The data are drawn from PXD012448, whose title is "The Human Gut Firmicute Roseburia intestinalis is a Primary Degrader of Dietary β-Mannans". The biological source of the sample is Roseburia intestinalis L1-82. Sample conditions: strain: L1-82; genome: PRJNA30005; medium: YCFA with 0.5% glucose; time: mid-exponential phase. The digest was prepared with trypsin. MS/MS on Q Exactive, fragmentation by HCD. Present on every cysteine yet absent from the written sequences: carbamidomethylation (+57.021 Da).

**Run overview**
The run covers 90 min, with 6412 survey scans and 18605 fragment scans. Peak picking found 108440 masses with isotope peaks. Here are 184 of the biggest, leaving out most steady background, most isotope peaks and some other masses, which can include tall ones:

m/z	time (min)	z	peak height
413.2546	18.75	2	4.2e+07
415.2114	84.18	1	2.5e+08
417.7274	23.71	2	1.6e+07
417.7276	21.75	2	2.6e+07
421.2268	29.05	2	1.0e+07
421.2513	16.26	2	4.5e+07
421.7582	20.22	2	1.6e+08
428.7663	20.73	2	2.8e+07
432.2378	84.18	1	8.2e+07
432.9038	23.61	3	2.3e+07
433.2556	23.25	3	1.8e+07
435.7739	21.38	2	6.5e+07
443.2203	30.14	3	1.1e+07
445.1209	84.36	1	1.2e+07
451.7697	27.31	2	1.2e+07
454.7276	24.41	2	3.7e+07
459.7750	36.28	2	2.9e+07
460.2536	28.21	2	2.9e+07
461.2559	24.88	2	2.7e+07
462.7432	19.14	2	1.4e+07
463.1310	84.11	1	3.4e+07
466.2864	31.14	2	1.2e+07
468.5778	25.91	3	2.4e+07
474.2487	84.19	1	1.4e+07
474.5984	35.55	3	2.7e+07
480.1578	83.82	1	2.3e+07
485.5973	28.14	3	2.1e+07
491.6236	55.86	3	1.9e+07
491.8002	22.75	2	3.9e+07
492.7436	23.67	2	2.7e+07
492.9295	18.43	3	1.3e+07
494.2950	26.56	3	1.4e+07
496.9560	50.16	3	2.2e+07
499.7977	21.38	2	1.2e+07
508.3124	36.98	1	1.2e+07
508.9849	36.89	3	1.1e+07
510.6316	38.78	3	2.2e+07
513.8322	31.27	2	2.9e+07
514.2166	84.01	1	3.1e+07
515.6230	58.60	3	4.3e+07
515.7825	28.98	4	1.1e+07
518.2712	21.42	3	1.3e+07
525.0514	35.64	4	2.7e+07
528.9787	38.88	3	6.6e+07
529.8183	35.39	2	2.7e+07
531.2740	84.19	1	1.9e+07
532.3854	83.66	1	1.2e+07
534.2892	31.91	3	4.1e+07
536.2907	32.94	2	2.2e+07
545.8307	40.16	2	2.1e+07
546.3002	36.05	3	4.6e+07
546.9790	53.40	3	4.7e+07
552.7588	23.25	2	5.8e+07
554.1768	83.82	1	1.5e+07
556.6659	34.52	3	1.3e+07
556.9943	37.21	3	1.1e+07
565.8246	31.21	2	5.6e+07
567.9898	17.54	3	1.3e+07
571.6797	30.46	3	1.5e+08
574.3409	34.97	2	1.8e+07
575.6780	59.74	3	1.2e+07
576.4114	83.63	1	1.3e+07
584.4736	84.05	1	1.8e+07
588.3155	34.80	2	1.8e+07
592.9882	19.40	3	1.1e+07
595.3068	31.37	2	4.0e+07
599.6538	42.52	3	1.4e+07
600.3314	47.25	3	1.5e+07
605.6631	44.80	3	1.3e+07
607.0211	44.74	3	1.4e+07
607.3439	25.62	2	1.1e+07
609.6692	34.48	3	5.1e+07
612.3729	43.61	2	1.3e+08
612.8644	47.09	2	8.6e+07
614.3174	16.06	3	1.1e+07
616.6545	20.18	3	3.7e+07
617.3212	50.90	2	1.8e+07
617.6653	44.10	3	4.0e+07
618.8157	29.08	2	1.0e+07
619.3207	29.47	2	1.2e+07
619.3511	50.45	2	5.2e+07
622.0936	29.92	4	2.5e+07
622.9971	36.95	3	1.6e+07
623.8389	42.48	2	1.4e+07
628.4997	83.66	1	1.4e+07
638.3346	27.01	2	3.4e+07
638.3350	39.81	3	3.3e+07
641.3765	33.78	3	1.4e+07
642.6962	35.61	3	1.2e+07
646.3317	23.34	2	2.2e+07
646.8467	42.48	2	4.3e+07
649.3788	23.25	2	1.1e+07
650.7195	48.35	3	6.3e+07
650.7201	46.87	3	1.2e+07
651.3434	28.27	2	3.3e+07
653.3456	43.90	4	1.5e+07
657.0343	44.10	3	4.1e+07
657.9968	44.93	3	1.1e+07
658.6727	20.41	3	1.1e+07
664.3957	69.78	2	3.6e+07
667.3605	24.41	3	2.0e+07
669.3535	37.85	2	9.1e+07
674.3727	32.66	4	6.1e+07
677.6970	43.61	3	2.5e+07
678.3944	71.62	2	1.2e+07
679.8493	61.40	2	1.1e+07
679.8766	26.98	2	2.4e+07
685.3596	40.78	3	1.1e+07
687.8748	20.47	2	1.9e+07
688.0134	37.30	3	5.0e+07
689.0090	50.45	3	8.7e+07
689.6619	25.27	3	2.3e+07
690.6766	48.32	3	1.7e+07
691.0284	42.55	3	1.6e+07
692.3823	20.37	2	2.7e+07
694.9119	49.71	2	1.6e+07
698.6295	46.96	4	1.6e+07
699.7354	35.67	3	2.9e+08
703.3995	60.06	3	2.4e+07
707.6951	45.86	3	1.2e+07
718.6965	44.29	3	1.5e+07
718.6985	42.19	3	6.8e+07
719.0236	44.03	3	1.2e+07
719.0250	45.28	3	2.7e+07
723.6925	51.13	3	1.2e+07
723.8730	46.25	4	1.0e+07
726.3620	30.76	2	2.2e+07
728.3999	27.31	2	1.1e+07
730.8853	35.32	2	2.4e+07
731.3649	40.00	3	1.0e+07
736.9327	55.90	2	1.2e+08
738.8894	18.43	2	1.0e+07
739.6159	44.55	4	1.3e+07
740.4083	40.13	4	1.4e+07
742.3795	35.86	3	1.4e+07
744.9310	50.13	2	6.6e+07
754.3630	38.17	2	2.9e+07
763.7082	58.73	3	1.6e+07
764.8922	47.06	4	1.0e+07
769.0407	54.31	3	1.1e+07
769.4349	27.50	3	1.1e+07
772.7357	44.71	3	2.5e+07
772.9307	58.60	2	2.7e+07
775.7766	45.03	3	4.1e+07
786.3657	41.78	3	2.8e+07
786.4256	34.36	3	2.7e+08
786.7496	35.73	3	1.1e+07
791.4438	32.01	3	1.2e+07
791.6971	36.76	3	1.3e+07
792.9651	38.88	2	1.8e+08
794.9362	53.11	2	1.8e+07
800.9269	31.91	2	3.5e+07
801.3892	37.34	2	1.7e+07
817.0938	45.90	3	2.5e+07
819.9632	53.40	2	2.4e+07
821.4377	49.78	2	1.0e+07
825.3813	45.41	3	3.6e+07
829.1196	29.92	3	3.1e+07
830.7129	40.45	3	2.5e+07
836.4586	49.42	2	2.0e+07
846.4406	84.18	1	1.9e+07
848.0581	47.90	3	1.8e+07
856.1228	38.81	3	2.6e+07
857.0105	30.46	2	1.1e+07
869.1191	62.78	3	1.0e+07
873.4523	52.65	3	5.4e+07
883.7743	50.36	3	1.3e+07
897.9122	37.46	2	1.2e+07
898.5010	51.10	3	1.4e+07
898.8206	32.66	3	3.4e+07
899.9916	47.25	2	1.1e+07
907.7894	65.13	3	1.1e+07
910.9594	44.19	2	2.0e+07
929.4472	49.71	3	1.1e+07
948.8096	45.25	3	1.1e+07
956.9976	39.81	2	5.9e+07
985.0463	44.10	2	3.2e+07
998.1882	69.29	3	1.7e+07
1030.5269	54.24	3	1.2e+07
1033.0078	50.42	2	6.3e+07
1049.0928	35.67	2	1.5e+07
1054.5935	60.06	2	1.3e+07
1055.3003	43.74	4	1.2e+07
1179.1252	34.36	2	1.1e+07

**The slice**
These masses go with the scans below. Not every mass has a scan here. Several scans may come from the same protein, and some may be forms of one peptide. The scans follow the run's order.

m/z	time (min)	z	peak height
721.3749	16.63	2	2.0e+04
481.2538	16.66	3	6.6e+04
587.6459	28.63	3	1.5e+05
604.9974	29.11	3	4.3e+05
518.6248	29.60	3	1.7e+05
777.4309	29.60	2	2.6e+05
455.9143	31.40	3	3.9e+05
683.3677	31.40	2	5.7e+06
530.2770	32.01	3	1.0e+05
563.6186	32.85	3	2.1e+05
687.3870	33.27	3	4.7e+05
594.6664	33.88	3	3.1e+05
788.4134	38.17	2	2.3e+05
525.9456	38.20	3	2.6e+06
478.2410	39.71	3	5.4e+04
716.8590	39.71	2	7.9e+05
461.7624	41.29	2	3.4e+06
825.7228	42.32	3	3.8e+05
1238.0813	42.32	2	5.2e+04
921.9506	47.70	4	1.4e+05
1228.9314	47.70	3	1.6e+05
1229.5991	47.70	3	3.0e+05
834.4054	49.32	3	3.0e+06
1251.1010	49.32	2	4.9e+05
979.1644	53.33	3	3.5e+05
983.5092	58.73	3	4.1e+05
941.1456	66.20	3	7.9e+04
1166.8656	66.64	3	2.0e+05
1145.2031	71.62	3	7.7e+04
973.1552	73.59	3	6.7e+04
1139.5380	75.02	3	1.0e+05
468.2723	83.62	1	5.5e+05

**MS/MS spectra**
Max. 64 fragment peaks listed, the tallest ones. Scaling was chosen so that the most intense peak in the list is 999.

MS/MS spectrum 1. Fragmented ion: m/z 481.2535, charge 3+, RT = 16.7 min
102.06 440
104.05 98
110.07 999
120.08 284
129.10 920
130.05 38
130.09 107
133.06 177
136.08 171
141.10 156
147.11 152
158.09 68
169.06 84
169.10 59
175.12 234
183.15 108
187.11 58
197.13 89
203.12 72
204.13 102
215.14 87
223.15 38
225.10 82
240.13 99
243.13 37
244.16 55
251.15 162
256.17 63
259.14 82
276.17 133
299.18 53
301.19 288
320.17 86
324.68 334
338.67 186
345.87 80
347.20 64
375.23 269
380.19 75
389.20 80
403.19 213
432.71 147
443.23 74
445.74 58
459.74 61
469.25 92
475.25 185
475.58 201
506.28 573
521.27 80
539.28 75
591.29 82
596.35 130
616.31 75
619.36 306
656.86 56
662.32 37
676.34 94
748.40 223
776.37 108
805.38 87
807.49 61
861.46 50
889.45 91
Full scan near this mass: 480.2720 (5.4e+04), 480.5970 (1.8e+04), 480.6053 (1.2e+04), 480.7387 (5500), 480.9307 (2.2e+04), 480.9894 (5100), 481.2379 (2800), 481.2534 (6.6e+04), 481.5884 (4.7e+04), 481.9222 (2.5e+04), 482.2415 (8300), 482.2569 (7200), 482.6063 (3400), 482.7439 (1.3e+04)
Candidate: EGEKLHEIMVTR
Chance of being right: 99%
What each peak is:
- a1, 102.06
- imm M, 104.05
- imm H, 110.07
- y1-NH3, 158.09
- b2-H2O, 169.06
- y1, 175.12
- int EI-CO, 215.14
- int LH-CO, 223.15
- int EI, 243.13
- int LH, 251.15
- y2-NH3, 259.14
- y2, 276.17
- b6-H2O 2+, 338.67
- y3, 375.23
- int LHE, 380.19
- b7-H2O 2+, 403.19
- y7 2+, 443.23
- b8-H2O 2+, 459.74
- p-H2O 3+, 475.25
- p-H2O 3+ M+1, 475.58
- y4, 506.28
- b5-H2O, 539.28
- y5, 619.36
- y11 2+, 656.86
- b6-H2O, 676.34
- y6, 748.40
- b7-H2O, 805.38

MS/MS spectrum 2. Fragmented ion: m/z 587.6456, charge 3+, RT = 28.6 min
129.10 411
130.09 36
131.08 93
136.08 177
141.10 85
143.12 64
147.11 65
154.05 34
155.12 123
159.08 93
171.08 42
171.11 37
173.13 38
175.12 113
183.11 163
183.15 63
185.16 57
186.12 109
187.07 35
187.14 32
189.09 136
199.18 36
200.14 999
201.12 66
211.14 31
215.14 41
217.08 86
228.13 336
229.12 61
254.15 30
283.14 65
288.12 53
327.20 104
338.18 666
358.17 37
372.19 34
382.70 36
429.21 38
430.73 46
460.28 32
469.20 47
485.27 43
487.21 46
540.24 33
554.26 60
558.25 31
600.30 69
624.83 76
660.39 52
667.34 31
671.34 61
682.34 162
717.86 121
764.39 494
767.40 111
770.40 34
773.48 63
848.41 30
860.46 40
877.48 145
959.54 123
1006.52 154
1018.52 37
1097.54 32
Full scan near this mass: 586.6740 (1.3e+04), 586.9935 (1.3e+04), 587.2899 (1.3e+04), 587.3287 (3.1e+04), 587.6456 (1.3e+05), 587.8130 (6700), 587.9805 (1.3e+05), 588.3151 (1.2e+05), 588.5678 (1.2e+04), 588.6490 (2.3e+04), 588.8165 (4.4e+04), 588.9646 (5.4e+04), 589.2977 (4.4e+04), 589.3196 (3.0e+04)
Candidate: DIVANGGKELPITDYR
Chance of being right: 99%
What each peak is:
- imm Y, 136.08
- y1, 175.12
- a2, 201.12
- b2, 229.12
- y2, 338.18
- int GGKE, 372.19
- y6 2+, 382.70
- y7-NH3 2+, 430.73
- y4, 554.26
- y11 2+, 624.83
- y5, 667.34
- y6, 764.39
- y7, 877.48
- y8, 1006.52

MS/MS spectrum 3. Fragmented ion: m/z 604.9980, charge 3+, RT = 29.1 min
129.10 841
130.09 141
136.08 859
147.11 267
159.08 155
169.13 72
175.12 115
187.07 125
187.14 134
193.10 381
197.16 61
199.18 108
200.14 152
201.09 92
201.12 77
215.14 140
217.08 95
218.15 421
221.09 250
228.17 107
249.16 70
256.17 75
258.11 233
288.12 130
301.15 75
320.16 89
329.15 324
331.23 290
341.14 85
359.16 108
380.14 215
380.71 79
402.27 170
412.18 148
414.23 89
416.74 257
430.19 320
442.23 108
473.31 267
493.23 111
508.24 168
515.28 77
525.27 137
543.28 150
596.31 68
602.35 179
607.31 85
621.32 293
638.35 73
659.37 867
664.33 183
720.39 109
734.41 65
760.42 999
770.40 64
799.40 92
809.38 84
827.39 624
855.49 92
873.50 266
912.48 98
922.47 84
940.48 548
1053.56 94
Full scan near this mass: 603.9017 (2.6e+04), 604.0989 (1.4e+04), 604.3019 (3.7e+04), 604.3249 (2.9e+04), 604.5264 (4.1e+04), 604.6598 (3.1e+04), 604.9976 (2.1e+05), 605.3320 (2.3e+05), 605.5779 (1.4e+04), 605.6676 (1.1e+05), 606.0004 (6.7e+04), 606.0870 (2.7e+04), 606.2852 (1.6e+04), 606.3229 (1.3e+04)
Candidate: GYVKSEYLLTGEAAIAK
Chance of being right: 99%
What each peak is:
- y1-H2O, 129.10
- y1-NH3, 130.09
- imm Y, 136.08
- y1, 147.11
- int TG, 159.08
- int GE, 187.07
- int LT-CO, 187.14
- a2, 193.10
- y2-H2O, 200.14
- int EA, 201.09
- y2-NH3, 201.12
- int LT, 215.14
- int SE, 217.08
- y2, 218.15
- b2, 221.09
- int VK, 228.17
- int AAI, 256.17
- int GEA, 258.11
- int TGE, 288.12
- b3, 320.16
- int GEAA, 329.15
- y3, 331.23
- int TGEA, 359.16
- int SEY, 380.14
- y8 2+, 380.71
- y4, 402.27
- y5, 473.31
- int SEYL, 493.23
- int KSEY, 508.24
- y6, 602.35
- y7, 659.37
- b6, 664.33
- y8, 760.42
- a7, 799.40
- b7-H2O, 809.38
- b7, 827.39
- y9-H2O, 855.49
- y9, 873.50
- a8, 912.48
- b8-H2O, 922.47
- b8, 940.48
- b9, 1053.56

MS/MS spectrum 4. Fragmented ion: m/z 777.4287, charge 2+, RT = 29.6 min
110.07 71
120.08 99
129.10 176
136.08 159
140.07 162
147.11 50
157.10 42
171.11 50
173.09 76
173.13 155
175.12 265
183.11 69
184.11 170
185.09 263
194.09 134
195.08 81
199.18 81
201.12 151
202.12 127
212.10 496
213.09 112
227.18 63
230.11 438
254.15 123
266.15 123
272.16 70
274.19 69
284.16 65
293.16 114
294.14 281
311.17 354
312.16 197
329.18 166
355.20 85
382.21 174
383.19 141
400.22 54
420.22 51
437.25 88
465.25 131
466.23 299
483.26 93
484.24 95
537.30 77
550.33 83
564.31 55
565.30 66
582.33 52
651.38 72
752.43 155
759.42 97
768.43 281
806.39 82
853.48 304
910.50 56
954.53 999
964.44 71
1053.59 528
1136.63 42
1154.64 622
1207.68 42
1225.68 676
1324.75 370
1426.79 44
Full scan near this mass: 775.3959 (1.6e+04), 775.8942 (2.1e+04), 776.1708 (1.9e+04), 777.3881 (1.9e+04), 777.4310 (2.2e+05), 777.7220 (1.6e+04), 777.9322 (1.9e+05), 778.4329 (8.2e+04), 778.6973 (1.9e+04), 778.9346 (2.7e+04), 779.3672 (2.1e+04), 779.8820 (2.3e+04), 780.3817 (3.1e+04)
Candidate: QTVATVTTTTLYVR
Chance of being right: 99%
What each peak is:
- imm Y, 136.08
- int VA, 171.11
- int AT, 173.09
- int TV-CO, 173.13
- y1, 175.12
- int TV-H2O, 183.11
- int TV, 201.12
- a2, 202.12
- b2-H2O, 212.10
- b2-NH3, 213.09
- b2, 230.11
- int TVA-H2O, 254.15
- int TVA, 272.16
- y2, 274.19
- b3-H2O, 311.17
- b3-NH3, 312.16
- b3, 329.18
- b4-H2O, 382.21
- b4-NH3, 383.19
- b4, 400.22
- y3-NH3, 420.22
- y3, 437.25
- b5-H2O, 483.26
- b5-NH3, 484.24
- y4, 550.33
- b6-H2O, 582.33
- y5, 651.38
- y6, 752.43
- p-H2O 2+, 768.43
- y7, 853.48
- y8, 954.53
- y9, 1053.59
- y10-H2O, 1136.63
- y10, 1154.64
- y11, 1225.68
- y12, 1324.75

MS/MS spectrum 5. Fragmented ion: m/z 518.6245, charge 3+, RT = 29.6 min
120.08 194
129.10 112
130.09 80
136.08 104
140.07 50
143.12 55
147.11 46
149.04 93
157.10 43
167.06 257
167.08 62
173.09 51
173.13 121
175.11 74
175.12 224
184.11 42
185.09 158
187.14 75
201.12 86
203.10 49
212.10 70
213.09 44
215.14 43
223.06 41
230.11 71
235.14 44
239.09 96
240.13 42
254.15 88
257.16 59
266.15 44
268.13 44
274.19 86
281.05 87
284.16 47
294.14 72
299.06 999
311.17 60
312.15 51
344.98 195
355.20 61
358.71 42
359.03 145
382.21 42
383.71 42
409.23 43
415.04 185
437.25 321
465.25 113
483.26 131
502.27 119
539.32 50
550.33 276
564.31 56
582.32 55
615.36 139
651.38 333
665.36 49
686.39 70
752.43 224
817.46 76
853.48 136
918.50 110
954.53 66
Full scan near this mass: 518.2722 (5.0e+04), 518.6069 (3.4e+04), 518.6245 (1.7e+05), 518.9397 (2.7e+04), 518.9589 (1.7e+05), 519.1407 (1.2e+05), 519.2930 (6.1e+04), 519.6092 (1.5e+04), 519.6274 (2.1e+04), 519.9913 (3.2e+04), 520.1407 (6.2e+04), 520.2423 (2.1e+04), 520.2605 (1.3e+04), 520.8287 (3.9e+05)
Same neutral mass as scan 4, at another charge and at about the same time. Recurring here: that scan's y1, y2, y3, y4, y5, y6, y7 and y8.
Candidate: QTVATVTTTTLYVR
Chance of being right: 99%
What each peak is:
- imm Y, 136.08
- y1, 175.12
- b2-H2O, 212.10
- b2-NH3, 213.09
- b2, 230.11
- y2-NH3, 257.16
- y2, 274.19
- b3-H2O, 311.17
- b3-NH3, 312.15
- b4-H2O, 382.21
- y11 3+, 409.23
- y3, 437.25
- b5-H2O, 483.26
- y4, 550.33
- b6-H2O, 582.32
- y5, 651.38
- y6, 752.43
- y7, 853.48
- y8, 954.53

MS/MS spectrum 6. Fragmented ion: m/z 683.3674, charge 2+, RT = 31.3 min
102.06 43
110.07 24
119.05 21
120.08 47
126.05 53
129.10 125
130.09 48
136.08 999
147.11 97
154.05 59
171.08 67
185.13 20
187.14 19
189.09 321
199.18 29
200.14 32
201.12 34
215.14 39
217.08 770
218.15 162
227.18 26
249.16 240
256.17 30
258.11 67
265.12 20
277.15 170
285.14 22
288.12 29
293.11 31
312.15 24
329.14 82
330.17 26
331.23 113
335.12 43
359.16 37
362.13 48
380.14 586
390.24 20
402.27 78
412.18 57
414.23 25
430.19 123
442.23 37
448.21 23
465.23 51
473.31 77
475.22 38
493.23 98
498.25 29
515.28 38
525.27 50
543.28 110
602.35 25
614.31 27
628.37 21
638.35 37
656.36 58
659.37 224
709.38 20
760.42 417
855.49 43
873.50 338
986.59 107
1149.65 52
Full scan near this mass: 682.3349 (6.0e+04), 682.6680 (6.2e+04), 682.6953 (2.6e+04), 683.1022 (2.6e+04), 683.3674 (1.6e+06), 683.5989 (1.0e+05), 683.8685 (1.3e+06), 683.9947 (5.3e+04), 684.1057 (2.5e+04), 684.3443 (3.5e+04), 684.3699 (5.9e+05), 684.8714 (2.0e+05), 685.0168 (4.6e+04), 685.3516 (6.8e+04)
Compared with scan 3, this peptide measures about 447.25 Da lighter. The peaks in common include scan 3's y2, y3, y4, y5, y6, y7, y8 and y9. Shifted by that mass: scan 3's b6 to 217.08 (b2 here), b7 to 380.14 (b3 here), b8 to 493.23 (b4 here).
Candidate: SEYLLTGEAAIAK
Chance of being right: 99%
What each peak is:
- imm E, 102.06
- y1-H2O, 129.10
- y1-NH3, 130.09
- imm Y, 136.08
- y1, 147.11
- int AI, 185.13
- int LT-CO, 187.14
- a2, 189.09
- int LL-CO, 199.18
- y2-H2O, 200.14
- y2-NH3, 201.12
- int LT, 215.14
- b2, 217.08
- y2, 218.15
- int LL, 227.18
- int YL-CO, 249.16
- int AAI, 256.17
- int GEA, 258.11
- int EY-CO, 265.12
- int YL, 277.15
- int TGE, 288.12
- int EY, 293.11
- int GEAA, 329.14
- y3, 331.23
- int TGEA, 359.16
- b3-H2O, 362.13
- b3, 380.14
- int YLL, 390.24
- y4, 402.27
- a4, 465.23
- y5, 473.31
- b4-H2O, 475.22
- b4, 493.23
- y6, 602.35
- y7, 659.37
- y8, 760.42
- y9-H2O, 855.49
- y9, 873.50
- y10, 986.59
- y11, 1149.65

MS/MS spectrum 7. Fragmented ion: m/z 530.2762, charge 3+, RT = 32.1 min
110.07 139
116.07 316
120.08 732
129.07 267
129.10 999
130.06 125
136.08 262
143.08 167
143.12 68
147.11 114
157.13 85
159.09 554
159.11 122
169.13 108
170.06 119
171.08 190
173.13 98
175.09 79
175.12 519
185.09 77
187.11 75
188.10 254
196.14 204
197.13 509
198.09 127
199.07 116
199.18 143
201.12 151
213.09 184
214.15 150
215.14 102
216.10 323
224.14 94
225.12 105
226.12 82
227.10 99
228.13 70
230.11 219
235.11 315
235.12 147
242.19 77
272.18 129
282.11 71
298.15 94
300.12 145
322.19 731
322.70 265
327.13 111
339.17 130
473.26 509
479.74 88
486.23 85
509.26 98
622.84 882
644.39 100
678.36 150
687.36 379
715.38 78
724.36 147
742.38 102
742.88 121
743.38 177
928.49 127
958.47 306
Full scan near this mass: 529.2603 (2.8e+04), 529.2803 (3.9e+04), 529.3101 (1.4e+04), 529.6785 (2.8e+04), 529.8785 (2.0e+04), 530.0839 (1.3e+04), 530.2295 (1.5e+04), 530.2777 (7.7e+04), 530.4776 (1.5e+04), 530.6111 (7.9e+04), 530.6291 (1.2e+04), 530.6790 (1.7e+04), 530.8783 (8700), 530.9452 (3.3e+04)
Candidate: NTEWLSVDEIARR
Chance of being right: 90%
What each peak is:
- imm W, 159.09
- y1, 175.12
- a2, 188.10
- b2-H2O, 198.09
- b2-NH3, 199.07
- b2, 216.10
- y5 2+, 322.70
- b3-H2O, 327.13
- y8 2+, 473.26
- y10 2+, 622.84
- y5, 644.39
- y11-H2O 2+, 678.36
- y11 2+, 687.36
- y6-NH3, 742.38
- y8-NH3, 928.49

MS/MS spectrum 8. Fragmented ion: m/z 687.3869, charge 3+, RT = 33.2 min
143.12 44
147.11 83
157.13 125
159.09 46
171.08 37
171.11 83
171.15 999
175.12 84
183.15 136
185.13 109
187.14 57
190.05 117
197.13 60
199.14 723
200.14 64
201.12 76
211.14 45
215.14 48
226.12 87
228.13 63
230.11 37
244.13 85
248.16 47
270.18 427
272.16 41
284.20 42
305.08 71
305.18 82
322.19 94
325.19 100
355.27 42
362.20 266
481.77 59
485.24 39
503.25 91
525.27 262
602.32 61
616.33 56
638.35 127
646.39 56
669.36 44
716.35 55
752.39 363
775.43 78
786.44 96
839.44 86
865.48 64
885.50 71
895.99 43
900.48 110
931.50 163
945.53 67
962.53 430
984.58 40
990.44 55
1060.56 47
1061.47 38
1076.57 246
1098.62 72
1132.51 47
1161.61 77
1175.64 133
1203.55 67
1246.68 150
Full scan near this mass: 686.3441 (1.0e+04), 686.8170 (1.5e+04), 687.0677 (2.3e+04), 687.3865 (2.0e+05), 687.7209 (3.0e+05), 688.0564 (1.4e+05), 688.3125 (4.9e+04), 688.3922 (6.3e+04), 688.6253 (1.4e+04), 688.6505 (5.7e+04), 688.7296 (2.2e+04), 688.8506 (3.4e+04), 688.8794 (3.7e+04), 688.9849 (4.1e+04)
Candidate: VVALSTDKAVNPINLYGGTK
Chance of being right: 99%
What each peak is:
- int VA-CO, 143.12
- y1, 147.11
- int AL-CO, 157.13
- int VA, 171.11
- a2, 171.15
- int PI-CO, 183.15
- int AL, 185.13
- b2, 199.14
- int KA, 200.14
- int LS, 201.12
- int PI, 211.14
- int IN, 228.13
- int DK, 244.13
- y2, 248.16
- b3, 270.18
- int ALS, 272.16
- int VAL, 284.20
- y3, 305.18
- int NPI, 325.19
- y4, 362.20
- y9 2+, 481.77
- y5, 525.27
- y6, 638.35
- y7, 752.39
- y16 2+, 839.44
- y8, 865.48
- b9, 885.50
- y17 2+, 895.99
- y18 2+, 931.50
- y9, 962.53
- b10, 984.58
- y10, 1076.57
- b11, 1098.62
- y11, 1175.64
- y12, 1246.68

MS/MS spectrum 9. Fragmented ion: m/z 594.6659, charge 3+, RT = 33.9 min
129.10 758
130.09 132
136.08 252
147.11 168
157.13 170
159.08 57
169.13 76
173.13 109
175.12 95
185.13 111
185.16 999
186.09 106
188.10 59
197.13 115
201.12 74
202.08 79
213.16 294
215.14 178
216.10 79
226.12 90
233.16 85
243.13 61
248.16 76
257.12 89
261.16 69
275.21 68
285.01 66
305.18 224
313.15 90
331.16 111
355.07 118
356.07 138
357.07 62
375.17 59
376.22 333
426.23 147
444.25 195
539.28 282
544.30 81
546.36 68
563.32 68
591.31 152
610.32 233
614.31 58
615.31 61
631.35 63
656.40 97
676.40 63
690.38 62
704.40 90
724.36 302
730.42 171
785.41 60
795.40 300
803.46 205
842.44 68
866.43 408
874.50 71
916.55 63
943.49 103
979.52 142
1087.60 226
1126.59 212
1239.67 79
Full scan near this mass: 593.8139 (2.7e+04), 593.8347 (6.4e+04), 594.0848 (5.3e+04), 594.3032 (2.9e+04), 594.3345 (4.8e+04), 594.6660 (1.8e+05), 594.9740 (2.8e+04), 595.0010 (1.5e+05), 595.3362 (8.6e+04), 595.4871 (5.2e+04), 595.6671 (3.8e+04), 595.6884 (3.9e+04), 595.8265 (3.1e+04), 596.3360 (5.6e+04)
Candidate: LVSDKLFIAANAYAGTK
Chance of being right: 99%
What each peak is:
- y1-H2O, 129.10
- y1-NH3, 130.09
- imm Y, 136.08
- y1, 147.11
- int IA-CO, 157.13
- int GT, 159.08
- int IA, 185.13
- a2, 185.16
- int AN, 186.09
- b2, 213.16
- int LF-CO, 233.16
- y2, 248.16
- int AAN, 257.12
- int LF, 261.16
- y3, 305.18
- int SDK-H2O, 313.15
- int SDK, 331.16
- y4, 376.22
- int SDKL, 444.25
- y5, 539.28
- y6, 610.32
- b6, 656.40
- y7, 724.36
- y15 2+, 785.41
- y8, 795.40
- b7, 803.46
- y9, 866.43
- b8, 916.55
- y10, 979.52
- y11, 1126.59
- y12, 1239.67

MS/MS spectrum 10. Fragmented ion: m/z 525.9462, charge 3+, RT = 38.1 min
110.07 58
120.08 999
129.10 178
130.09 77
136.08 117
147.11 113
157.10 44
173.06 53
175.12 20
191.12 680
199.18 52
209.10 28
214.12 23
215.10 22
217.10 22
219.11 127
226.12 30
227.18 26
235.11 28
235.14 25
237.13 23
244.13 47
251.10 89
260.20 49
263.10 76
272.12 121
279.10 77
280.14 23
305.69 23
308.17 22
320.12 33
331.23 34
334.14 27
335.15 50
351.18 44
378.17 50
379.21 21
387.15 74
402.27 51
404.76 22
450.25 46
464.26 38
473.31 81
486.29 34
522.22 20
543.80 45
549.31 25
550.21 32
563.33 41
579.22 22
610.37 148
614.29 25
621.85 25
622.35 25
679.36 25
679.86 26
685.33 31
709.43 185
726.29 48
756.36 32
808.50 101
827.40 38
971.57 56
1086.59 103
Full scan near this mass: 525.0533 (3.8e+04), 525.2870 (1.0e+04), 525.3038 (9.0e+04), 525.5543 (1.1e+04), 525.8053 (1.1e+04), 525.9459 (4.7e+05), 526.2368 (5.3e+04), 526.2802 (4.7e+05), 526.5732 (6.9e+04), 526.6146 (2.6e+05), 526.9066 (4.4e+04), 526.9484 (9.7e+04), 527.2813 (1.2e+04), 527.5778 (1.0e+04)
Candidate: AFDGVDYVVHAAALK
Chance of being right: 99%
What each peak is:
- imm H, 110.07
- imm F, 120.08
- y1-H2O, 129.10
- y1-NH3, 130.09
- imm Y, 136.08
- y1, 147.11
- int GV, 157.10
- int DG, 173.06
- a2, 191.12
- int HA, 209.10
- int AAA, 214.12
- int VD, 215.10
- b2, 219.11
- int FD-CO, 235.11
- int VH, 237.13
- int DY-CO, 251.10
- y2, 260.20
- int FD, 263.10
- int DGV, 272.12
- int DY, 279.10
- int HAA, 280.14
- y6 2+, 305.69
- int VHA, 308.17
- int FDG, 320.12
- y3, 331.23
- b3, 334.14
- int HAAA, 351.18
- int VDY, 378.17
- int VHAA, 379.21
- int DGVD, 387.15
- y4, 402.27
- y8 2+, 404.76
- y5, 473.31
- y9 2+, 486.29
- y10 2+, 543.80
- y6, 610.37
- b12-H2O 2+, 614.29
- y12 2+, 621.85
- y12 2+ M+1, 622.35
- y13 2+, 679.36
- y13 2+ M+1, 679.86
- y7, 709.43
- y8, 808.50
- y9, 971.57
- y10, 1086.59

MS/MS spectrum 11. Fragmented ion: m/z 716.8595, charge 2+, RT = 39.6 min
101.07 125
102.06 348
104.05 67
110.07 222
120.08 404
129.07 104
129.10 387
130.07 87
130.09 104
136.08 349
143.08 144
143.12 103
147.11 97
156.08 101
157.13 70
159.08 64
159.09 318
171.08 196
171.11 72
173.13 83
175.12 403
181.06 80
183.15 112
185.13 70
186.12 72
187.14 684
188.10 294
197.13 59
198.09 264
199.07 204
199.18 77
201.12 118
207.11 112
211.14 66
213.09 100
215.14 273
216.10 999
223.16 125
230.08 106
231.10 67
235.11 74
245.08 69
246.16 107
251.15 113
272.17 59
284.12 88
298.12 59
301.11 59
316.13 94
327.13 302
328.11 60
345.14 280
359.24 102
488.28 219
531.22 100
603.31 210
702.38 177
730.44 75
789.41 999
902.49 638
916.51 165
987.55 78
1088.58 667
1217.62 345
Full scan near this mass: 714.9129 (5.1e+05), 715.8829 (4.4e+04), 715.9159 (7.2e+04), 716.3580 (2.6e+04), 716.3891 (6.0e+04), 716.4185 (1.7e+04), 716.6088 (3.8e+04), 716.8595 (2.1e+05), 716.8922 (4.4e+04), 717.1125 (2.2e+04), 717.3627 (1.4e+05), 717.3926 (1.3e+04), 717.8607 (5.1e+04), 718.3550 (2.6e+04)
Relative to scan 7, this peptide measures about 156.10 Da lighter. The peaks in common include scan 7's b2 and y1. Shifted by that mass: that scan's y5 to 488.28 (y4 here).
Candidate: NTEWLSVDEIAR
Chance of being right: 99%
What each peak is:
- imm E, 102.06
- int IA-CO, 157.13
- imm W, 159.09
- int LS-CO, 173.13
- y1, 175.12
- int IA, 185.13
- a2, 188.10
- b2-H2O, 198.09
- b2-NH3, 199.07
- int LS, 201.12
- int TE-H2O, 213.09
- b2, 216.10
- int TE, 231.10
- int DE, 245.08
- y2, 246.16
- int EW-H2O, 298.12
- int EW, 316.13
- b3-H2O, 327.13
- b3-NH3, 328.11
- b3, 345.14
- y3, 359.24
- y4, 488.28
- b4, 531.22
- y5, 603.31
- y6, 702.38
- y7, 789.41
- y8, 902.49
- y9, 1088.58
- y10, 1217.62

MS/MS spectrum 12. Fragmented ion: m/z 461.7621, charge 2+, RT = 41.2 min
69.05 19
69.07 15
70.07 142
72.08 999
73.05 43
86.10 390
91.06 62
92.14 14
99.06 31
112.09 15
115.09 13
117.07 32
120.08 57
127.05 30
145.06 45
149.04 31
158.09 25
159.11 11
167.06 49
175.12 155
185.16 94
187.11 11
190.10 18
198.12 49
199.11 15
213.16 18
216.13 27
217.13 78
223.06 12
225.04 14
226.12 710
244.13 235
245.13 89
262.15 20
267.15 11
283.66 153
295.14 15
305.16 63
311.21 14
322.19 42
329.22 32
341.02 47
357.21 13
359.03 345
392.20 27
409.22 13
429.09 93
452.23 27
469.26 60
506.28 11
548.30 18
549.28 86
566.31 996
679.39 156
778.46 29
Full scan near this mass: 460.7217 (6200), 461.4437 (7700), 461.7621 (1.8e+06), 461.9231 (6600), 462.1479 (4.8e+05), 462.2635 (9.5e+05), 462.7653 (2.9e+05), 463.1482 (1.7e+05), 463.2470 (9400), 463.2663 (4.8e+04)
Candidate: GSVIPFFR
Chance of being right: 99%
What each peak is:
- imm P, 70.07
- imm V, 72.08
- imm L/I, 86.10
- imm R-NH3, 112.09
- a2, 117.07
- imm F, 120.08
- b2-H2O, 127.05
- b2, 145.06
- y1-NH3, 158.09
- int SV-CO, 159.11
- y1, 175.12
- int VI-CO, 185.16
- int SV, 187.11
- int VI, 213.16
- a3, 216.13
- int PF-CO, 217.13
- b3-H2O, 226.12
- b3, 244.13
- int PF, 245.13
- int FF-CO, 267.15
- y4 2+, 283.66
- int FF, 295.14
- y2-NH3, 305.16
- y2, 322.19
- a4, 329.22
- b4, 357.21
- int PFF, 392.20
- y3-NH3, 452.23
- y3, 469.26
- y4-H2O, 548.30
- y4-NH3, 549.28
- y4, 566.31
- y5, 679.39
- y6, 778.46

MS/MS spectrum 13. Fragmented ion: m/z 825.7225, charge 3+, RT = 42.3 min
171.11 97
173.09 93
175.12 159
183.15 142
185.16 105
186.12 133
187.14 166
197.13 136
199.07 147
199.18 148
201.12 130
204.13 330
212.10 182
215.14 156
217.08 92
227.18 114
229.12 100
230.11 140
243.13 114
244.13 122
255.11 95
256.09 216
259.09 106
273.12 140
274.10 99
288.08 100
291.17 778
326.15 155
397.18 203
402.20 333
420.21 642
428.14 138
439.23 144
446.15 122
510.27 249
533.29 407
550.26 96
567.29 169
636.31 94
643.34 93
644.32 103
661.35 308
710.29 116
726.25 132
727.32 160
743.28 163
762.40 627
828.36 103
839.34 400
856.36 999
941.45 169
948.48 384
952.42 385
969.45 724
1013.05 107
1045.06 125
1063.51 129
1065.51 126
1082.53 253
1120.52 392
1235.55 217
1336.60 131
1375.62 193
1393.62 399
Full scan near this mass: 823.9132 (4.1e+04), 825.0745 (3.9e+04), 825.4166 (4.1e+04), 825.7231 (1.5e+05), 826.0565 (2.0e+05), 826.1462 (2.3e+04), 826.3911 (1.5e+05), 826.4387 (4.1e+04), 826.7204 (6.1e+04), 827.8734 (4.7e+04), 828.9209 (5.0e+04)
Candidate: LPNNAGCEIIGTDGDWTQIESGK
Chance of being right: 99%
What each peak is:
- int IG, 171.11
- a2, 183.15
- y2-H2O, 186.12
- int TD-H2O, 199.07
- int II-CO, 199.18
- y2, 204.13
- int PN, 212.10
- int EI-CO, 215.14
- int TD, 217.08
- int II, 227.18
- int TQ, 230.11
- int EI, 243.13
- int GTD-H2O, 256.09
- int GTD, 274.10
- int DGD, 288.08
- y3, 291.17
- int PNN, 326.15
- int PNNA, 397.18
- y4-H2O, 402.20
- y4, 420.21
- b4, 439.23
- b5, 510.27
- y5, 533.29
- b6-NH3, 550.26
- b6, 567.29
- y6-H2O, 643.34
- y6-NH3, 644.32
- y6, 661.35
- b7-NH3, 710.29
- b7, 727.32
- y7, 762.40
- a8, 828.36
- b8-NH3, 839.34
- b8, 856.36
- a9, 941.45
- y8, 948.48
- b9-NH3, 952.42
- b9, 969.45
- y9, 1063.51
- b10-NH3, 1065.51
- b10, 1082.53
- y10, 1120.52
- y11, 1235.55
- y12, 1336.60
- y13-H2O, 1375.62
- y13, 1393.62

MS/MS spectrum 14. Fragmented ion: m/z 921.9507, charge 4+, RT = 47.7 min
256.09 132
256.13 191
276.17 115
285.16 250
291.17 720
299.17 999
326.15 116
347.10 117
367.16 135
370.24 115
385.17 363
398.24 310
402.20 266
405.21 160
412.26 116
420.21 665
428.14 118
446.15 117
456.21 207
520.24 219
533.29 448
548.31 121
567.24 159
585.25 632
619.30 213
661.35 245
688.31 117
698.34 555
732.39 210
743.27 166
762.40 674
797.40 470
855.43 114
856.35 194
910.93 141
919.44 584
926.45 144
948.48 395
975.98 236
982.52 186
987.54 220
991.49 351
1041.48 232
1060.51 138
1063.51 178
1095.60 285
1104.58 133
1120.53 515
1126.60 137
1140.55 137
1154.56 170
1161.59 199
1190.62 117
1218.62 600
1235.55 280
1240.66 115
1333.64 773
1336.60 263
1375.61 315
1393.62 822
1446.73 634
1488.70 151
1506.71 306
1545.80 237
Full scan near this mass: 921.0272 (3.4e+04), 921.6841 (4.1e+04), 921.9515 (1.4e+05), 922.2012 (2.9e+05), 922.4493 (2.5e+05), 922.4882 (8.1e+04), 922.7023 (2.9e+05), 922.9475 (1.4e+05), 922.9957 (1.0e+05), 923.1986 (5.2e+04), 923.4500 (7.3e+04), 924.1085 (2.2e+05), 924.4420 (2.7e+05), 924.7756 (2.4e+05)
Relative to scan 13, the neutral mass is about 1209.63 Da heavier. Shared peaks include that scan's y6, y7, y8, y9, y10, y11, y12 and y13.
Candidate: EVPGTEAEIVGKLPNNAGCEIIGTDGDWTQIESGK
Chance of being right: 90%
What each peak is:
- int PGT, 256.13
- y3, 291.17
- int PNN, 326.15
- int GCE, 347.10
- int PGTE, 385.17
- y4-H2O, 402.20
- y4, 420.21
- int PGTEA, 456.21
- y5, 533.29
- int PGTEAE, 585.25
- y6, 661.35
- y13-H2O 2+, 688.31
- y7, 762.40
- b9, 926.45
- y8, 948.48
- y9, 1063.51
- y10, 1120.53
- y11, 1235.55
- y12, 1336.60
- y13-H2O, 1375.61
- y13, 1393.62
- y14-H2O, 1488.70
- y14, 1506.71
Apparently also in the isolation window: VAQVLDGGLCVIVDETR (2+), giving y2 276.17, b3 299.17, b4 398.24, y3 405.21, y4 520.24, y5 619.30, y6 732.39, y8 991.49, y9 1104.58, y10 1161.59, y11 1218.62, y12 1333.64, y13 1446.73, y14 1545.80

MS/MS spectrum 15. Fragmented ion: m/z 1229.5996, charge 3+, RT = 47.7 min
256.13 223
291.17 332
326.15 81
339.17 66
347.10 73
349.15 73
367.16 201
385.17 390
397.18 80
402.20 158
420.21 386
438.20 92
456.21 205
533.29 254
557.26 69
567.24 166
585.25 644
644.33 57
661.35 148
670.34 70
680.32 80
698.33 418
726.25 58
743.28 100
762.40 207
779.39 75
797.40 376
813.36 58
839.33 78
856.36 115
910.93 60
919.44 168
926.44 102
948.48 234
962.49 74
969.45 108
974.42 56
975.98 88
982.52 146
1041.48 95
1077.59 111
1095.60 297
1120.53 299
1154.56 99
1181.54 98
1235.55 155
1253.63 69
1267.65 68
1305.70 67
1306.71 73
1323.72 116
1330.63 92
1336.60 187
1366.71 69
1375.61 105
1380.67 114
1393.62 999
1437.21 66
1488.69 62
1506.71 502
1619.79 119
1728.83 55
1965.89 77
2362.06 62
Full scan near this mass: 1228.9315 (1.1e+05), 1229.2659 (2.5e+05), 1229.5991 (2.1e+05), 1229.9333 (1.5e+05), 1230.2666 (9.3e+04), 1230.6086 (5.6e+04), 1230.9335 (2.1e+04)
Candidate: EVPGTEAEIVGKLPNNAGCEIIGTDGDWTQIESGK at M+2
Chance of being right: 98%
What each peak is:
- int PGT, 256.13
- y3, 291.17
- int PNN, 326.15
- int GCE, 347.10
- int PGTE, 385.17
- int PNNA, 397.18
- y4-H2O, 402.20
- y4, 420.21
- int PGTEA, 456.21
- y5, 533.29
- int PGTEAE, 585.25
- y6-NH3, 644.33
- y6, 661.35
- y7, 762.40
- b8, 813.36
- b9, 926.44
- y8, 948.48
- y10, 1120.53
- y22 2+, 1181.54
- y11, 1235.55
- b13-H2O, 1305.70
- b13-H2O M+1, 1306.71
- b13, 1323.72
- y25 2+, 1330.63
- y12, 1336.60
- y13-H2O, 1375.61
- y13, 1393.62
- y14-H2O, 1488.69
- y14, 1506.71
- y15, 1619.79
- y33 2+, 1728.83
- y18, 1965.89
- y22, 2362.06

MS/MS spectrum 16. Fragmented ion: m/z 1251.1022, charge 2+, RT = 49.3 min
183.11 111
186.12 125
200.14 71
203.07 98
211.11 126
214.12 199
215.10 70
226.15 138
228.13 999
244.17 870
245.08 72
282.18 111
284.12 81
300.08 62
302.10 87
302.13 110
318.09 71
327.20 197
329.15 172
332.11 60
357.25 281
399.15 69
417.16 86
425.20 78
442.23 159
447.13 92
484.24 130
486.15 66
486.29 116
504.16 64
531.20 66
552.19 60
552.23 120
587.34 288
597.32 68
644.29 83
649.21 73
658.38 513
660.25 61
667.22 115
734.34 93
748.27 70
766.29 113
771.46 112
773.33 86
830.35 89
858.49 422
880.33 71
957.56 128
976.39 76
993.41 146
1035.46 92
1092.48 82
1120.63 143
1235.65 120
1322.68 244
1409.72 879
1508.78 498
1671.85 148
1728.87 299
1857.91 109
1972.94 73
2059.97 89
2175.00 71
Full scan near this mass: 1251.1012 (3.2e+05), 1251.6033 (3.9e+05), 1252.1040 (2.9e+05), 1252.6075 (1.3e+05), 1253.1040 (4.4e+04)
Candidate: INVDSDEGYVSSDYVSIATELPK
Chance of being right: 99%
What each peak is:
- int NV-CO, 186.12
- a2, 200.14
- int DS, 203.07
- b2-NH3, 211.11
- int NV, 214.12
- int VD, 215.10
- y2-H2O, 226.15
- b2, 228.13
- y2, 244.17
- int DE, 245.08
- int VDS-H2O, 284.12
- int DSD-H2O, 300.08
- int DEG, 302.10
- int VDS, 302.13
- int DSD, 318.09
- b3, 327.20
- int NVD, 329.15
- int SDE, 332.11
- y3, 357.25
- int VDSD, 417.16
- b4-NH3, 425.20
- b4, 442.23
- int DSDE, 447.13
- y4, 486.29
- y5, 587.34
- b6, 644.29
- y6, 658.38
- y7, 771.46
- b7, 773.33
- b8, 830.35
- y8, 858.49
- y9, 957.56
- b9-NH3, 976.39
- b9, 993.41
- b10, 1092.48
- y10, 1120.63
- y11, 1235.65
- y12, 1322.68
- y13, 1409.72
- y14, 1508.78
- y15, 1671.85
- y16, 1728.87
- y17, 1857.91
- y18, 1972.94
- y19, 2059.97
- y20, 2175.00

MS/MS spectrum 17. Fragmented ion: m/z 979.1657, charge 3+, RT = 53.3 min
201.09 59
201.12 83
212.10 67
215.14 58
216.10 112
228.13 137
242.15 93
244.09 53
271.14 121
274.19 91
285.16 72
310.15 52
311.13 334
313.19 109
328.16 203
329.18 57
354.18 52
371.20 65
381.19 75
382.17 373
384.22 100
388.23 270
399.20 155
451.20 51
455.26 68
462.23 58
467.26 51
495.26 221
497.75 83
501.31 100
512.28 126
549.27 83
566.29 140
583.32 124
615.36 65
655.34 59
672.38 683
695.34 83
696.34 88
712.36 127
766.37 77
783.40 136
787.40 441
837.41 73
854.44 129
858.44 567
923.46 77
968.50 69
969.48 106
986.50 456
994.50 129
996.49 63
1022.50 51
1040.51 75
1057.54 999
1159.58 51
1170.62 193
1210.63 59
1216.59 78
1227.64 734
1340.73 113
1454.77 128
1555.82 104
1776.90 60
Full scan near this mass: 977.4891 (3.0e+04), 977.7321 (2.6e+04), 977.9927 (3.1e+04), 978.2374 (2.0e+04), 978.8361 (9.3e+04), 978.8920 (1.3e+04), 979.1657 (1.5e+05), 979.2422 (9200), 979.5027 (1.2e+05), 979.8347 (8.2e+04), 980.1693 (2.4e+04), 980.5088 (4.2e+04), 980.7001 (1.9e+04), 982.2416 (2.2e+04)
Candidate: QAQALAEAASAFGYTNLGIAQADGNINVR at M+1
Chance of being right: 99%
What each peak is:
- int AE, 201.09
- int TN, 216.10
- int NL, 228.13
- int GIA, 242.15
- int ADG, 244.09
- int AQA, 271.14
- y2, 274.19
- int NLG, 285.16
- b3-H2O, 310.15
- b3-NH3, 311.13
- int QAL, 313.19
- b3, 328.16
- int TNL, 329.18
- y3-NH3, 371.20
- b4-H2O, 381.19
- b4-NH3, 382.17
- int AQAL, 384.22
- y3, 388.23
- b4, 399.20
- b5-NH3, 495.26
- y4, 501.31
- b5, 512.28
- b6-NH3, 566.29
- b6, 583.32
- y5, 615.36
- y6, 672.38
- b7-NH3, 695.34
- b7-NH3 M+1, 696.34
- b7, 712.36
- b8-NH3, 766.37
- b8, 783.40
- y7, 787.40
- b9-NH3, 837.41
- b9, 854.44
- y8, 858.44
- b10-H2O, 923.46
- y9-H2O, 968.50
- y9-NH3, 969.48
- y9, 986.50
- b11-H2O, 994.50
- y10-NH3, 1040.51
- y10, 1057.54
- b12, 1159.58
- y11, 1170.62
- y12-NH3, 1210.63
- b13, 1216.59
- y12, 1227.64
- y13, 1340.73
- y14, 1454.77
- y15, 1555.82

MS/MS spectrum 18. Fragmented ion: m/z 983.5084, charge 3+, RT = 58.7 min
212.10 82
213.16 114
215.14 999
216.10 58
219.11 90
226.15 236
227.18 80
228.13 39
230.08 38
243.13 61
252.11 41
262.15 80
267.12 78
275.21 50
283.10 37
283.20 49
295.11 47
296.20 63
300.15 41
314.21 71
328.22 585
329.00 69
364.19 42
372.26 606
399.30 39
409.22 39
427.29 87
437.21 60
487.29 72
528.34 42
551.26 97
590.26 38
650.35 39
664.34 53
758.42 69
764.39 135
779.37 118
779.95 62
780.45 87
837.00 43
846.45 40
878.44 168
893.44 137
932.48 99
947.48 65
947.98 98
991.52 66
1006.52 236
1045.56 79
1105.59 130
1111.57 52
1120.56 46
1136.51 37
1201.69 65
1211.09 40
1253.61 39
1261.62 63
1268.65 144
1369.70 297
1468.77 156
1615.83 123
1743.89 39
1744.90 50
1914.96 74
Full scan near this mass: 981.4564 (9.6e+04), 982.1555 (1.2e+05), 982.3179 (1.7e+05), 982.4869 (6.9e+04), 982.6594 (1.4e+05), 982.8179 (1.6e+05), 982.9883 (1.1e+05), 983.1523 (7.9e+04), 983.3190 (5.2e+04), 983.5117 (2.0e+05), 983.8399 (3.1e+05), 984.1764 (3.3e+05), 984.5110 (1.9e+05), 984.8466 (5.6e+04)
Candidate: TILVTGGTGSFGNQFVTYVLENYDPKK
Chance of being right: 99%
What each peak is:
- int LV, 213.16
- b2, 215.14
- int TGG, 216.10
- int PK, 226.15
- int IL, 227.18
- int LE, 243.13
- y2, 275.21
- int LVT-H2O, 296.20
- int LVT, 314.21
- b3, 328.22
- int VTY, 364.19
- y3, 372.26
- a4, 399.30
- b4, 427.29
- y4, 487.29
- b5, 528.34
- y5, 650.35
- y6, 764.39
- y7, 893.44
- y8, 1006.52
- y9, 1105.59
- y22 2+, 1211.09
- y23 2+, 1261.62
- y10, 1268.65
- y11, 1369.70
- y12, 1468.77
- y13, 1615.83
- y14, 1743.89
- y14 M+1, 1744.90
- y16, 1914.96

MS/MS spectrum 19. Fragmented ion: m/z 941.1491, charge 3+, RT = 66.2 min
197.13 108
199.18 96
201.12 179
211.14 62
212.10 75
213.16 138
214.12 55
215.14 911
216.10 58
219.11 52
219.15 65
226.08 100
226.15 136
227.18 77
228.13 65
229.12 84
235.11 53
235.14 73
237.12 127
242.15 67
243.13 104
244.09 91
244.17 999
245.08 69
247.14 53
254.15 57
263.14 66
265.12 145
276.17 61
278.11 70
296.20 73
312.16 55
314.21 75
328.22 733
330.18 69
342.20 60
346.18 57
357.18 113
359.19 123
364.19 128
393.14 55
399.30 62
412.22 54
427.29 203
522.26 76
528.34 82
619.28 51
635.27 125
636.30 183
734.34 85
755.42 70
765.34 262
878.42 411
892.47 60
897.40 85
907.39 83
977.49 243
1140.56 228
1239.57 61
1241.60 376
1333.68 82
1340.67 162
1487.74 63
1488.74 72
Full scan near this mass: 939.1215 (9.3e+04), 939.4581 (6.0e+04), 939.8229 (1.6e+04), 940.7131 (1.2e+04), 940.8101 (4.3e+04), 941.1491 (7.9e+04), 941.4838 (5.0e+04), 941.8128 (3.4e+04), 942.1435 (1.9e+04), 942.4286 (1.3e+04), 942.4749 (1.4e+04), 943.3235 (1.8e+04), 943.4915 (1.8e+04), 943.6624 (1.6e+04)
Candidate: TILVTGGTGSFGNQFVTYVLENYDPK at M+1
Chance of being right: 98%
What each peak is:
- b2-H2O, 197.13
- int IL-CO, 199.18
- int VT, 201.12
- int LV, 213.16
- b2, 215.14
- int TGG, 216.10
- int FV-CO, 219.15
- int EN-H2O, 226.08
- y2-H2O, 226.15
- int IL, 227.18
- int SF, 235.11
- int YV-CO, 235.14
- int TY-CO, 237.12
- int LE, 243.13
- int EN, 244.09
- y2, 244.17
- int FV, 247.14
- int YV, 263.14
- int TY, 265.12
- int NY, 278.11
- int LVT-H2O, 296.20
- int LVT, 314.21
- b3, 328.22
- int VLE, 342.20
- int VTY-H2O, 346.18
- int LEN, 357.18
- y3, 359.19
- int VTY, 364.19
- int NYD, 393.14
- a4, 399.30
- b4, 427.29
- y4, 522.26
- b5, 528.34
- y5-NH3, 619.28
- y5, 636.30
- y6, 765.34
- y7, 878.42
- y8, 977.49
- y9, 1140.56
- y10, 1241.60
- b14, 1333.68
- y11, 1340.67
- y12, 1487.74
- y12 M+1, 1488.74

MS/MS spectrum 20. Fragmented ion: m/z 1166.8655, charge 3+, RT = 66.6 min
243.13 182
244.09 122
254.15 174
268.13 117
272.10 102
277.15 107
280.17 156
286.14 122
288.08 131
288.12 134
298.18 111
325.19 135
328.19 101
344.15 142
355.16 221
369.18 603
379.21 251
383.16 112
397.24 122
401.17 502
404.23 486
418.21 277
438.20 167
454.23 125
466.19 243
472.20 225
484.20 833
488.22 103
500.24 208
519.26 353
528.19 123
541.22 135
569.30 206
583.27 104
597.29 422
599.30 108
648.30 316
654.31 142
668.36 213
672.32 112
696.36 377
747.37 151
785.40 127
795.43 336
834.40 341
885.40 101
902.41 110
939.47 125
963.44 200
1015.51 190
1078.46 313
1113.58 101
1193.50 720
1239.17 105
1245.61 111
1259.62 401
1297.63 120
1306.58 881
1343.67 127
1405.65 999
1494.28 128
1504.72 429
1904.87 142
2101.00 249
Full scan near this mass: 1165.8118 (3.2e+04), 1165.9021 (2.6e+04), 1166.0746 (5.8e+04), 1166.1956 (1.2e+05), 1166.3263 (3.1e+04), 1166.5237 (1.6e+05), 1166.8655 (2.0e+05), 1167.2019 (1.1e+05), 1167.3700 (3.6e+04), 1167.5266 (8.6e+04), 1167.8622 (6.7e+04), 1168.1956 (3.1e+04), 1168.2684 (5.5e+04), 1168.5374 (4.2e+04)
Candidate: not identified

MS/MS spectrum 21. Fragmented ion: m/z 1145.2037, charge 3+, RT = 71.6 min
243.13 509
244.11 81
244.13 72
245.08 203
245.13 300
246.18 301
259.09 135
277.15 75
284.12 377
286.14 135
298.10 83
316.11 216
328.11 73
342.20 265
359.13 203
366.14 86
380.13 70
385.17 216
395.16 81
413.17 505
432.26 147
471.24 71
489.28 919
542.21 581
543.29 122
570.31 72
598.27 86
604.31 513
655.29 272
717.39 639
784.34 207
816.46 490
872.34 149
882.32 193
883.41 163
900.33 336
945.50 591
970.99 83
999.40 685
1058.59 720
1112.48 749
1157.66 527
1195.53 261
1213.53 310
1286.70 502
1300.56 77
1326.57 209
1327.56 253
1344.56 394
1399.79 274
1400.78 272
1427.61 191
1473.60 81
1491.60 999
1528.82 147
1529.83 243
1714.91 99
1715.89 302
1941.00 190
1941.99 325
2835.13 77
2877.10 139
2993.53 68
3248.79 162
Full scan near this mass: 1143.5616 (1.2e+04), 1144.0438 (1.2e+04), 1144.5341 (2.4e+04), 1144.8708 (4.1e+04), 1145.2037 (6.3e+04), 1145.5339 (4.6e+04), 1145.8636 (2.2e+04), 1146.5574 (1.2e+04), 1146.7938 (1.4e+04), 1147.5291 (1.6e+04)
Candidate: DETNTDSHVITMM[+15.9949]PEGEELEVLEVLDGWVK at M+2
Chance of being right: 50%
Could also be: DETNTDSHVITMM[+15.9949]PEGEELEVIEVLDGWVK at M+2 [50%]
The I/L forms fit the peaks equally well.
What each peak is (top candidate):
- int EL, 243.13
- int GW, 244.11
- b2, 245.08
- y2, 246.18
- int EE, 259.09
- int PEG, 284.12
- int LDG, 286.14
- int EGE-H2O, 298.10
- int EGE, 316.11
- b3-H2O, 328.11
- int LEV, 342.20
- int DGW, 359.13
- int TMM[+15.9949], 380.13
- int PEGE, 413.17
- y3, 432.26
- int ELEV, 471.24
- y4, 489.28
- int PEGEE, 542.21
- b11-H2O 2+, 598.27
- y5, 604.31
- int PEGEEL, 655.29
- y6, 717.39
- y7, 816.46
- a8, 872.34
- b8-H2O, 882.32
- b8, 900.33
- y8, 945.50
- y17 2+, 970.99
- b9, 999.40
- y9, 1058.59
- b10, 1112.48
- y10, 1157.66
- b11-H2O, 1195.53
- b11, 1213.53
- y11, 1286.70
- b12-H2O, 1326.57
- b12-H2O M+1, 1327.56
- b12, 1344.56
- y12, 1399.79
- b13-CH4SO, 1427.61
- b13-H2O, 1473.60
- b13, 1491.60
- y13, 1528.82
- y17, 1941.00
- y17 M+1, 1941.99

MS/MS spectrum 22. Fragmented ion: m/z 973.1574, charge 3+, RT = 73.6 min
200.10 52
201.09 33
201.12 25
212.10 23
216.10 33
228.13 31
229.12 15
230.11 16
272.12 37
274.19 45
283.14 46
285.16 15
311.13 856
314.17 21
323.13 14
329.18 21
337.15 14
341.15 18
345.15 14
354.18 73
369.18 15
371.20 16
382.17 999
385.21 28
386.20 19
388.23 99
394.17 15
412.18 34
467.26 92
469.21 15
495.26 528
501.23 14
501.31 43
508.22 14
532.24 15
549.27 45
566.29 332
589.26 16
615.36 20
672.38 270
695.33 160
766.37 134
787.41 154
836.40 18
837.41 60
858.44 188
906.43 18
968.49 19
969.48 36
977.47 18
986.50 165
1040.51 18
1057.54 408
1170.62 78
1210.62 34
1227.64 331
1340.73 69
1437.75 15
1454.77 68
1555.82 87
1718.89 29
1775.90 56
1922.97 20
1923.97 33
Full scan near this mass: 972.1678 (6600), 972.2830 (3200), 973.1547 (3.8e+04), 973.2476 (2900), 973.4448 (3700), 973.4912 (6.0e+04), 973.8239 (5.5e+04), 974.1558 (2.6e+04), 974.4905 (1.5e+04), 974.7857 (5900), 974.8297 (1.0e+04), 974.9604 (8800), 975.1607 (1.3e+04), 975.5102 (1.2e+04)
Candidate: [-17.0265]-QAQALAEAASAFGYTNLGIAQADGNINVR
Chance of being right: 99%
What each peak is:
- int AQ, 200.10
- int AE, 201.09
- int AAS-H2O, 212.10
- int TN, 216.10
- int NL, 228.13
- int AAS, 230.11
- int AEA, 272.12
- y2, 274.19
- a3, 283.14
- int NLG, 285.16
- b3, 311.13
- int LAE, 314.17
- int TNL, 329.18
- a4, 354.18
- y3-NH3, 371.20
- b4, 382.17
- int ALAE, 385.21
- int TNLG, 386.20
- y3, 388.23
- a5, 467.26
- int FGYT, 469.21
- b5, 495.26
- y4, 501.31
- b6-NH3, 549.27
- b6, 566.29
- y5, 615.36
- y6, 672.38
- b7, 695.33
- b8, 766.37
- y7, 787.41
- b9, 837.41
- y8, 858.44
- b10-H2O, 906.43
- y9-H2O, 968.49
- y9-NH3, 969.48
- b11-H2O, 977.47
- y9, 986.50
- y10-NH3, 1040.51
- y10, 1057.54
- y11, 1170.62
- y12-NH3, 1210.62
- y12, 1227.64
- y13, 1340.73
- y14-NH3, 1437.75
- y14, 1454.77
- y15, 1555.82
- y16, 1718.89
- y17, 1775.90
- y18, 1922.97
- y18 M+1, 1923.97

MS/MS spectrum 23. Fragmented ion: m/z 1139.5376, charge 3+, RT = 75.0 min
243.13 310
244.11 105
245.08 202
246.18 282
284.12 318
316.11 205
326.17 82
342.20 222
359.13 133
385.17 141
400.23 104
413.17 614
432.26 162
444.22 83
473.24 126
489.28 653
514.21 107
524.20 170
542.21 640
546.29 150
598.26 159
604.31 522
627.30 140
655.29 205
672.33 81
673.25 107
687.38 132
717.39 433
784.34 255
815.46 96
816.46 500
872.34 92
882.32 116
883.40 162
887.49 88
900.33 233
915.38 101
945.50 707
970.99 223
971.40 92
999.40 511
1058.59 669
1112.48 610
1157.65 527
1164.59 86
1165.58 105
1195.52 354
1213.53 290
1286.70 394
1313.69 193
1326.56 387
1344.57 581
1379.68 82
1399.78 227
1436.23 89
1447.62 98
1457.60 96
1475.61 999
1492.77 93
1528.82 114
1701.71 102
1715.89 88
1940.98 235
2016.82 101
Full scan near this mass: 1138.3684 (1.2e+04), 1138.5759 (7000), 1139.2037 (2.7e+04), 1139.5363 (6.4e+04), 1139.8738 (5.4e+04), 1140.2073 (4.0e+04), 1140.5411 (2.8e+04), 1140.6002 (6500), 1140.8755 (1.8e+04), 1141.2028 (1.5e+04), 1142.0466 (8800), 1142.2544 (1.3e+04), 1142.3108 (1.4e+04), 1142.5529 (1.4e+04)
Candidate: DETNTDSHVITMMPEGEELEVLEVLDGWVK at M+1
Chance of being right: 50%
Could also be: DETNTDSHVITMMPEGEELEVIEVLDGWVK at M+1 [50%]
The I/L forms fit the peaks equally well.
What each peak is (top candidate):
- int EL, 243.13
- int GW, 244.11
- b2, 245.08
- y2, 246.18
- int PEG, 284.12
- int EGE, 316.11
- int LEV, 342.20
- int DGW, 359.13
- int PEGE, 413.17
- y3, 432.26
- y4, 489.28
- int PEGEE, 542.21
- b11-H2O 2+, 598.26
- y5, 604.31
- int PEGEEL, 655.29
- y6, 717.39
- y7, 816.46
- a8, 872.34
- b8-H2O, 882.32
- b8, 900.33
- y8, 945.50
- y17 2+, 970.99
- a9, 971.40
- b9, 999.40
- y9, 1058.59
- b10, 1112.48
- y10, 1157.65
- b11-H2O, 1195.52
- b11, 1213.53
- y11, 1286.70
- b12-H2O, 1326.56
- b12, 1344.57
- y12, 1399.78
- a13, 1447.62
- b13-H2O, 1457.60
- b13, 1475.61
- y13, 1528.82
- b15, 1701.71
- y17, 1940.98
- b18, 2016.82

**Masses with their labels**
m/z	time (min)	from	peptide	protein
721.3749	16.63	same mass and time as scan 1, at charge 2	EGEKLHEIMVTR	pseB
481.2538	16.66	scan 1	EGEKLHEIMVTR	pseB
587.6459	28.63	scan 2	DIVANGGKELPITDYR	pseB (or a close relative)
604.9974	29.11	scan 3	GYVKSEYLLTGEAAIAK	NlpC/P60 family protein (C7GDK2)
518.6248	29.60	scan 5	QTVATVTTTTLYVR	NlpC/P60 family protein (C7GDK2)
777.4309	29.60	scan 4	QTVATVTTTTLYVR	NlpC/P60 family protein (C7GDK2)
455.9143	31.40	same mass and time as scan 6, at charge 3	SEYLLTGEAAIAK	NlpC/P60 family protein (C7GDK2)
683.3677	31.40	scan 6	SEYLLTGEAAIAK	NlpC/P60 family protein (C7GDK2)
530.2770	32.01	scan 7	NTEWLSVDEIARR	pseB
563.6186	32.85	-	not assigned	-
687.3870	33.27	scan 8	VVALSTDKAVNPINLYGGTK	pseB
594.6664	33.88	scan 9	LVSDKLFIAANAYAGTK	pseB
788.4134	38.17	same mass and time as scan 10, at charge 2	AFDGVDYVVHAAALK	pseB
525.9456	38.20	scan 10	AFDGVDYVVHAAALK	pseB
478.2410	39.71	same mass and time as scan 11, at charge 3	NTEWLSVDEIAR	pseB
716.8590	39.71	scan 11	NTEWLSVDEIAR	pseB
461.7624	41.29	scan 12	GSVIPFFR	pseB
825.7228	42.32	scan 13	LPNNAGCEIIGTDGDWTQIESGK	NlpC/P60 family protein (C7GDK2)
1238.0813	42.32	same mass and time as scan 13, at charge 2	LPNNAGCEIIGTDGDWTQIESGK	NlpC/P60 family protein (C7GDK2)
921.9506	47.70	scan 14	EVPGTEAEIVGKLPNNAGCEIIGTDGDWTQIESGK	NlpC/P60 family protein (C7GDK2)
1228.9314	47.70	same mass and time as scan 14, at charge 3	EVPGTEAEIVGKLPNNAGCEIIGTDGDWTQIESGK	NlpC/P60 family protein (C7GDK2)
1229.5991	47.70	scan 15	EVPGTEAEIVGKLPNNAGCEIIGTDGDWTQIESGK at M+2	NlpC/P60 family protein (C7GDK2)
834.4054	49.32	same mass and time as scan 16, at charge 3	INVDSDEGYVSSDYVSIATELPK	NlpC/P60 family protein (C7GDK2)
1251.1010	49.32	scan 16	INVDSDEGYVSSDYVSIATELPK	NlpC/P60 family protein (C7GDK2)
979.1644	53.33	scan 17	QAQALAEAASAFGYTNLGIAQADGNINVR at M+1	NlpC/P60 family protein (C7GDK2)
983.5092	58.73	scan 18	TILVTGGTGSFGNQFVTYVLENYDPKK	pseB
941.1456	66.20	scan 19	TILVTGGTGSFGNQFVTYVLENYDPK at M+1	pseB
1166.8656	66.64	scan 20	not assigned	-
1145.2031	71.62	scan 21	DETNTDSHVITMM[+15.9949]PEGEELEVLEVLDGWVK at M+2 (I or L uncertain)	NlpC/P60 family protein (C7GDK2)
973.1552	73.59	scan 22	[-17.0265]-QAQALAEAASAFGYTNLGIAQADGNINVR	NlpC/P60 family protein (C7GDK2)
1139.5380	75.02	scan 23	DETNTDSHVITMMPEGEELEVLEVLDGWVK at M+1 (I or L uncertain)	NlpC/P60 family protein (C7GDK2)
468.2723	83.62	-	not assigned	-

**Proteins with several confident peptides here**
- Scans 1, 2, 7, 8, 9, 10, 11, 12, 18 and 19: 10 peptides of UDP-N-acetylglucosamine 4,6-dehydratase (pseB, C7GBG7). These scans cover residues 6-32, 73-87, 122-158, 175-198, 255-266 and 311-323 of its 330 residues. 1 of the peptides could also come from a close relative.
- Scans 3, 4, 5, 6, 13, 14, 15, 16, 17, 21, 22 and 23: 8 peptides of NlpC/P60 family protein (ROSINTL182_08003, C7GDK2). These scans cover residues 129-192, 195-211 and 217-283 of its 417 residues.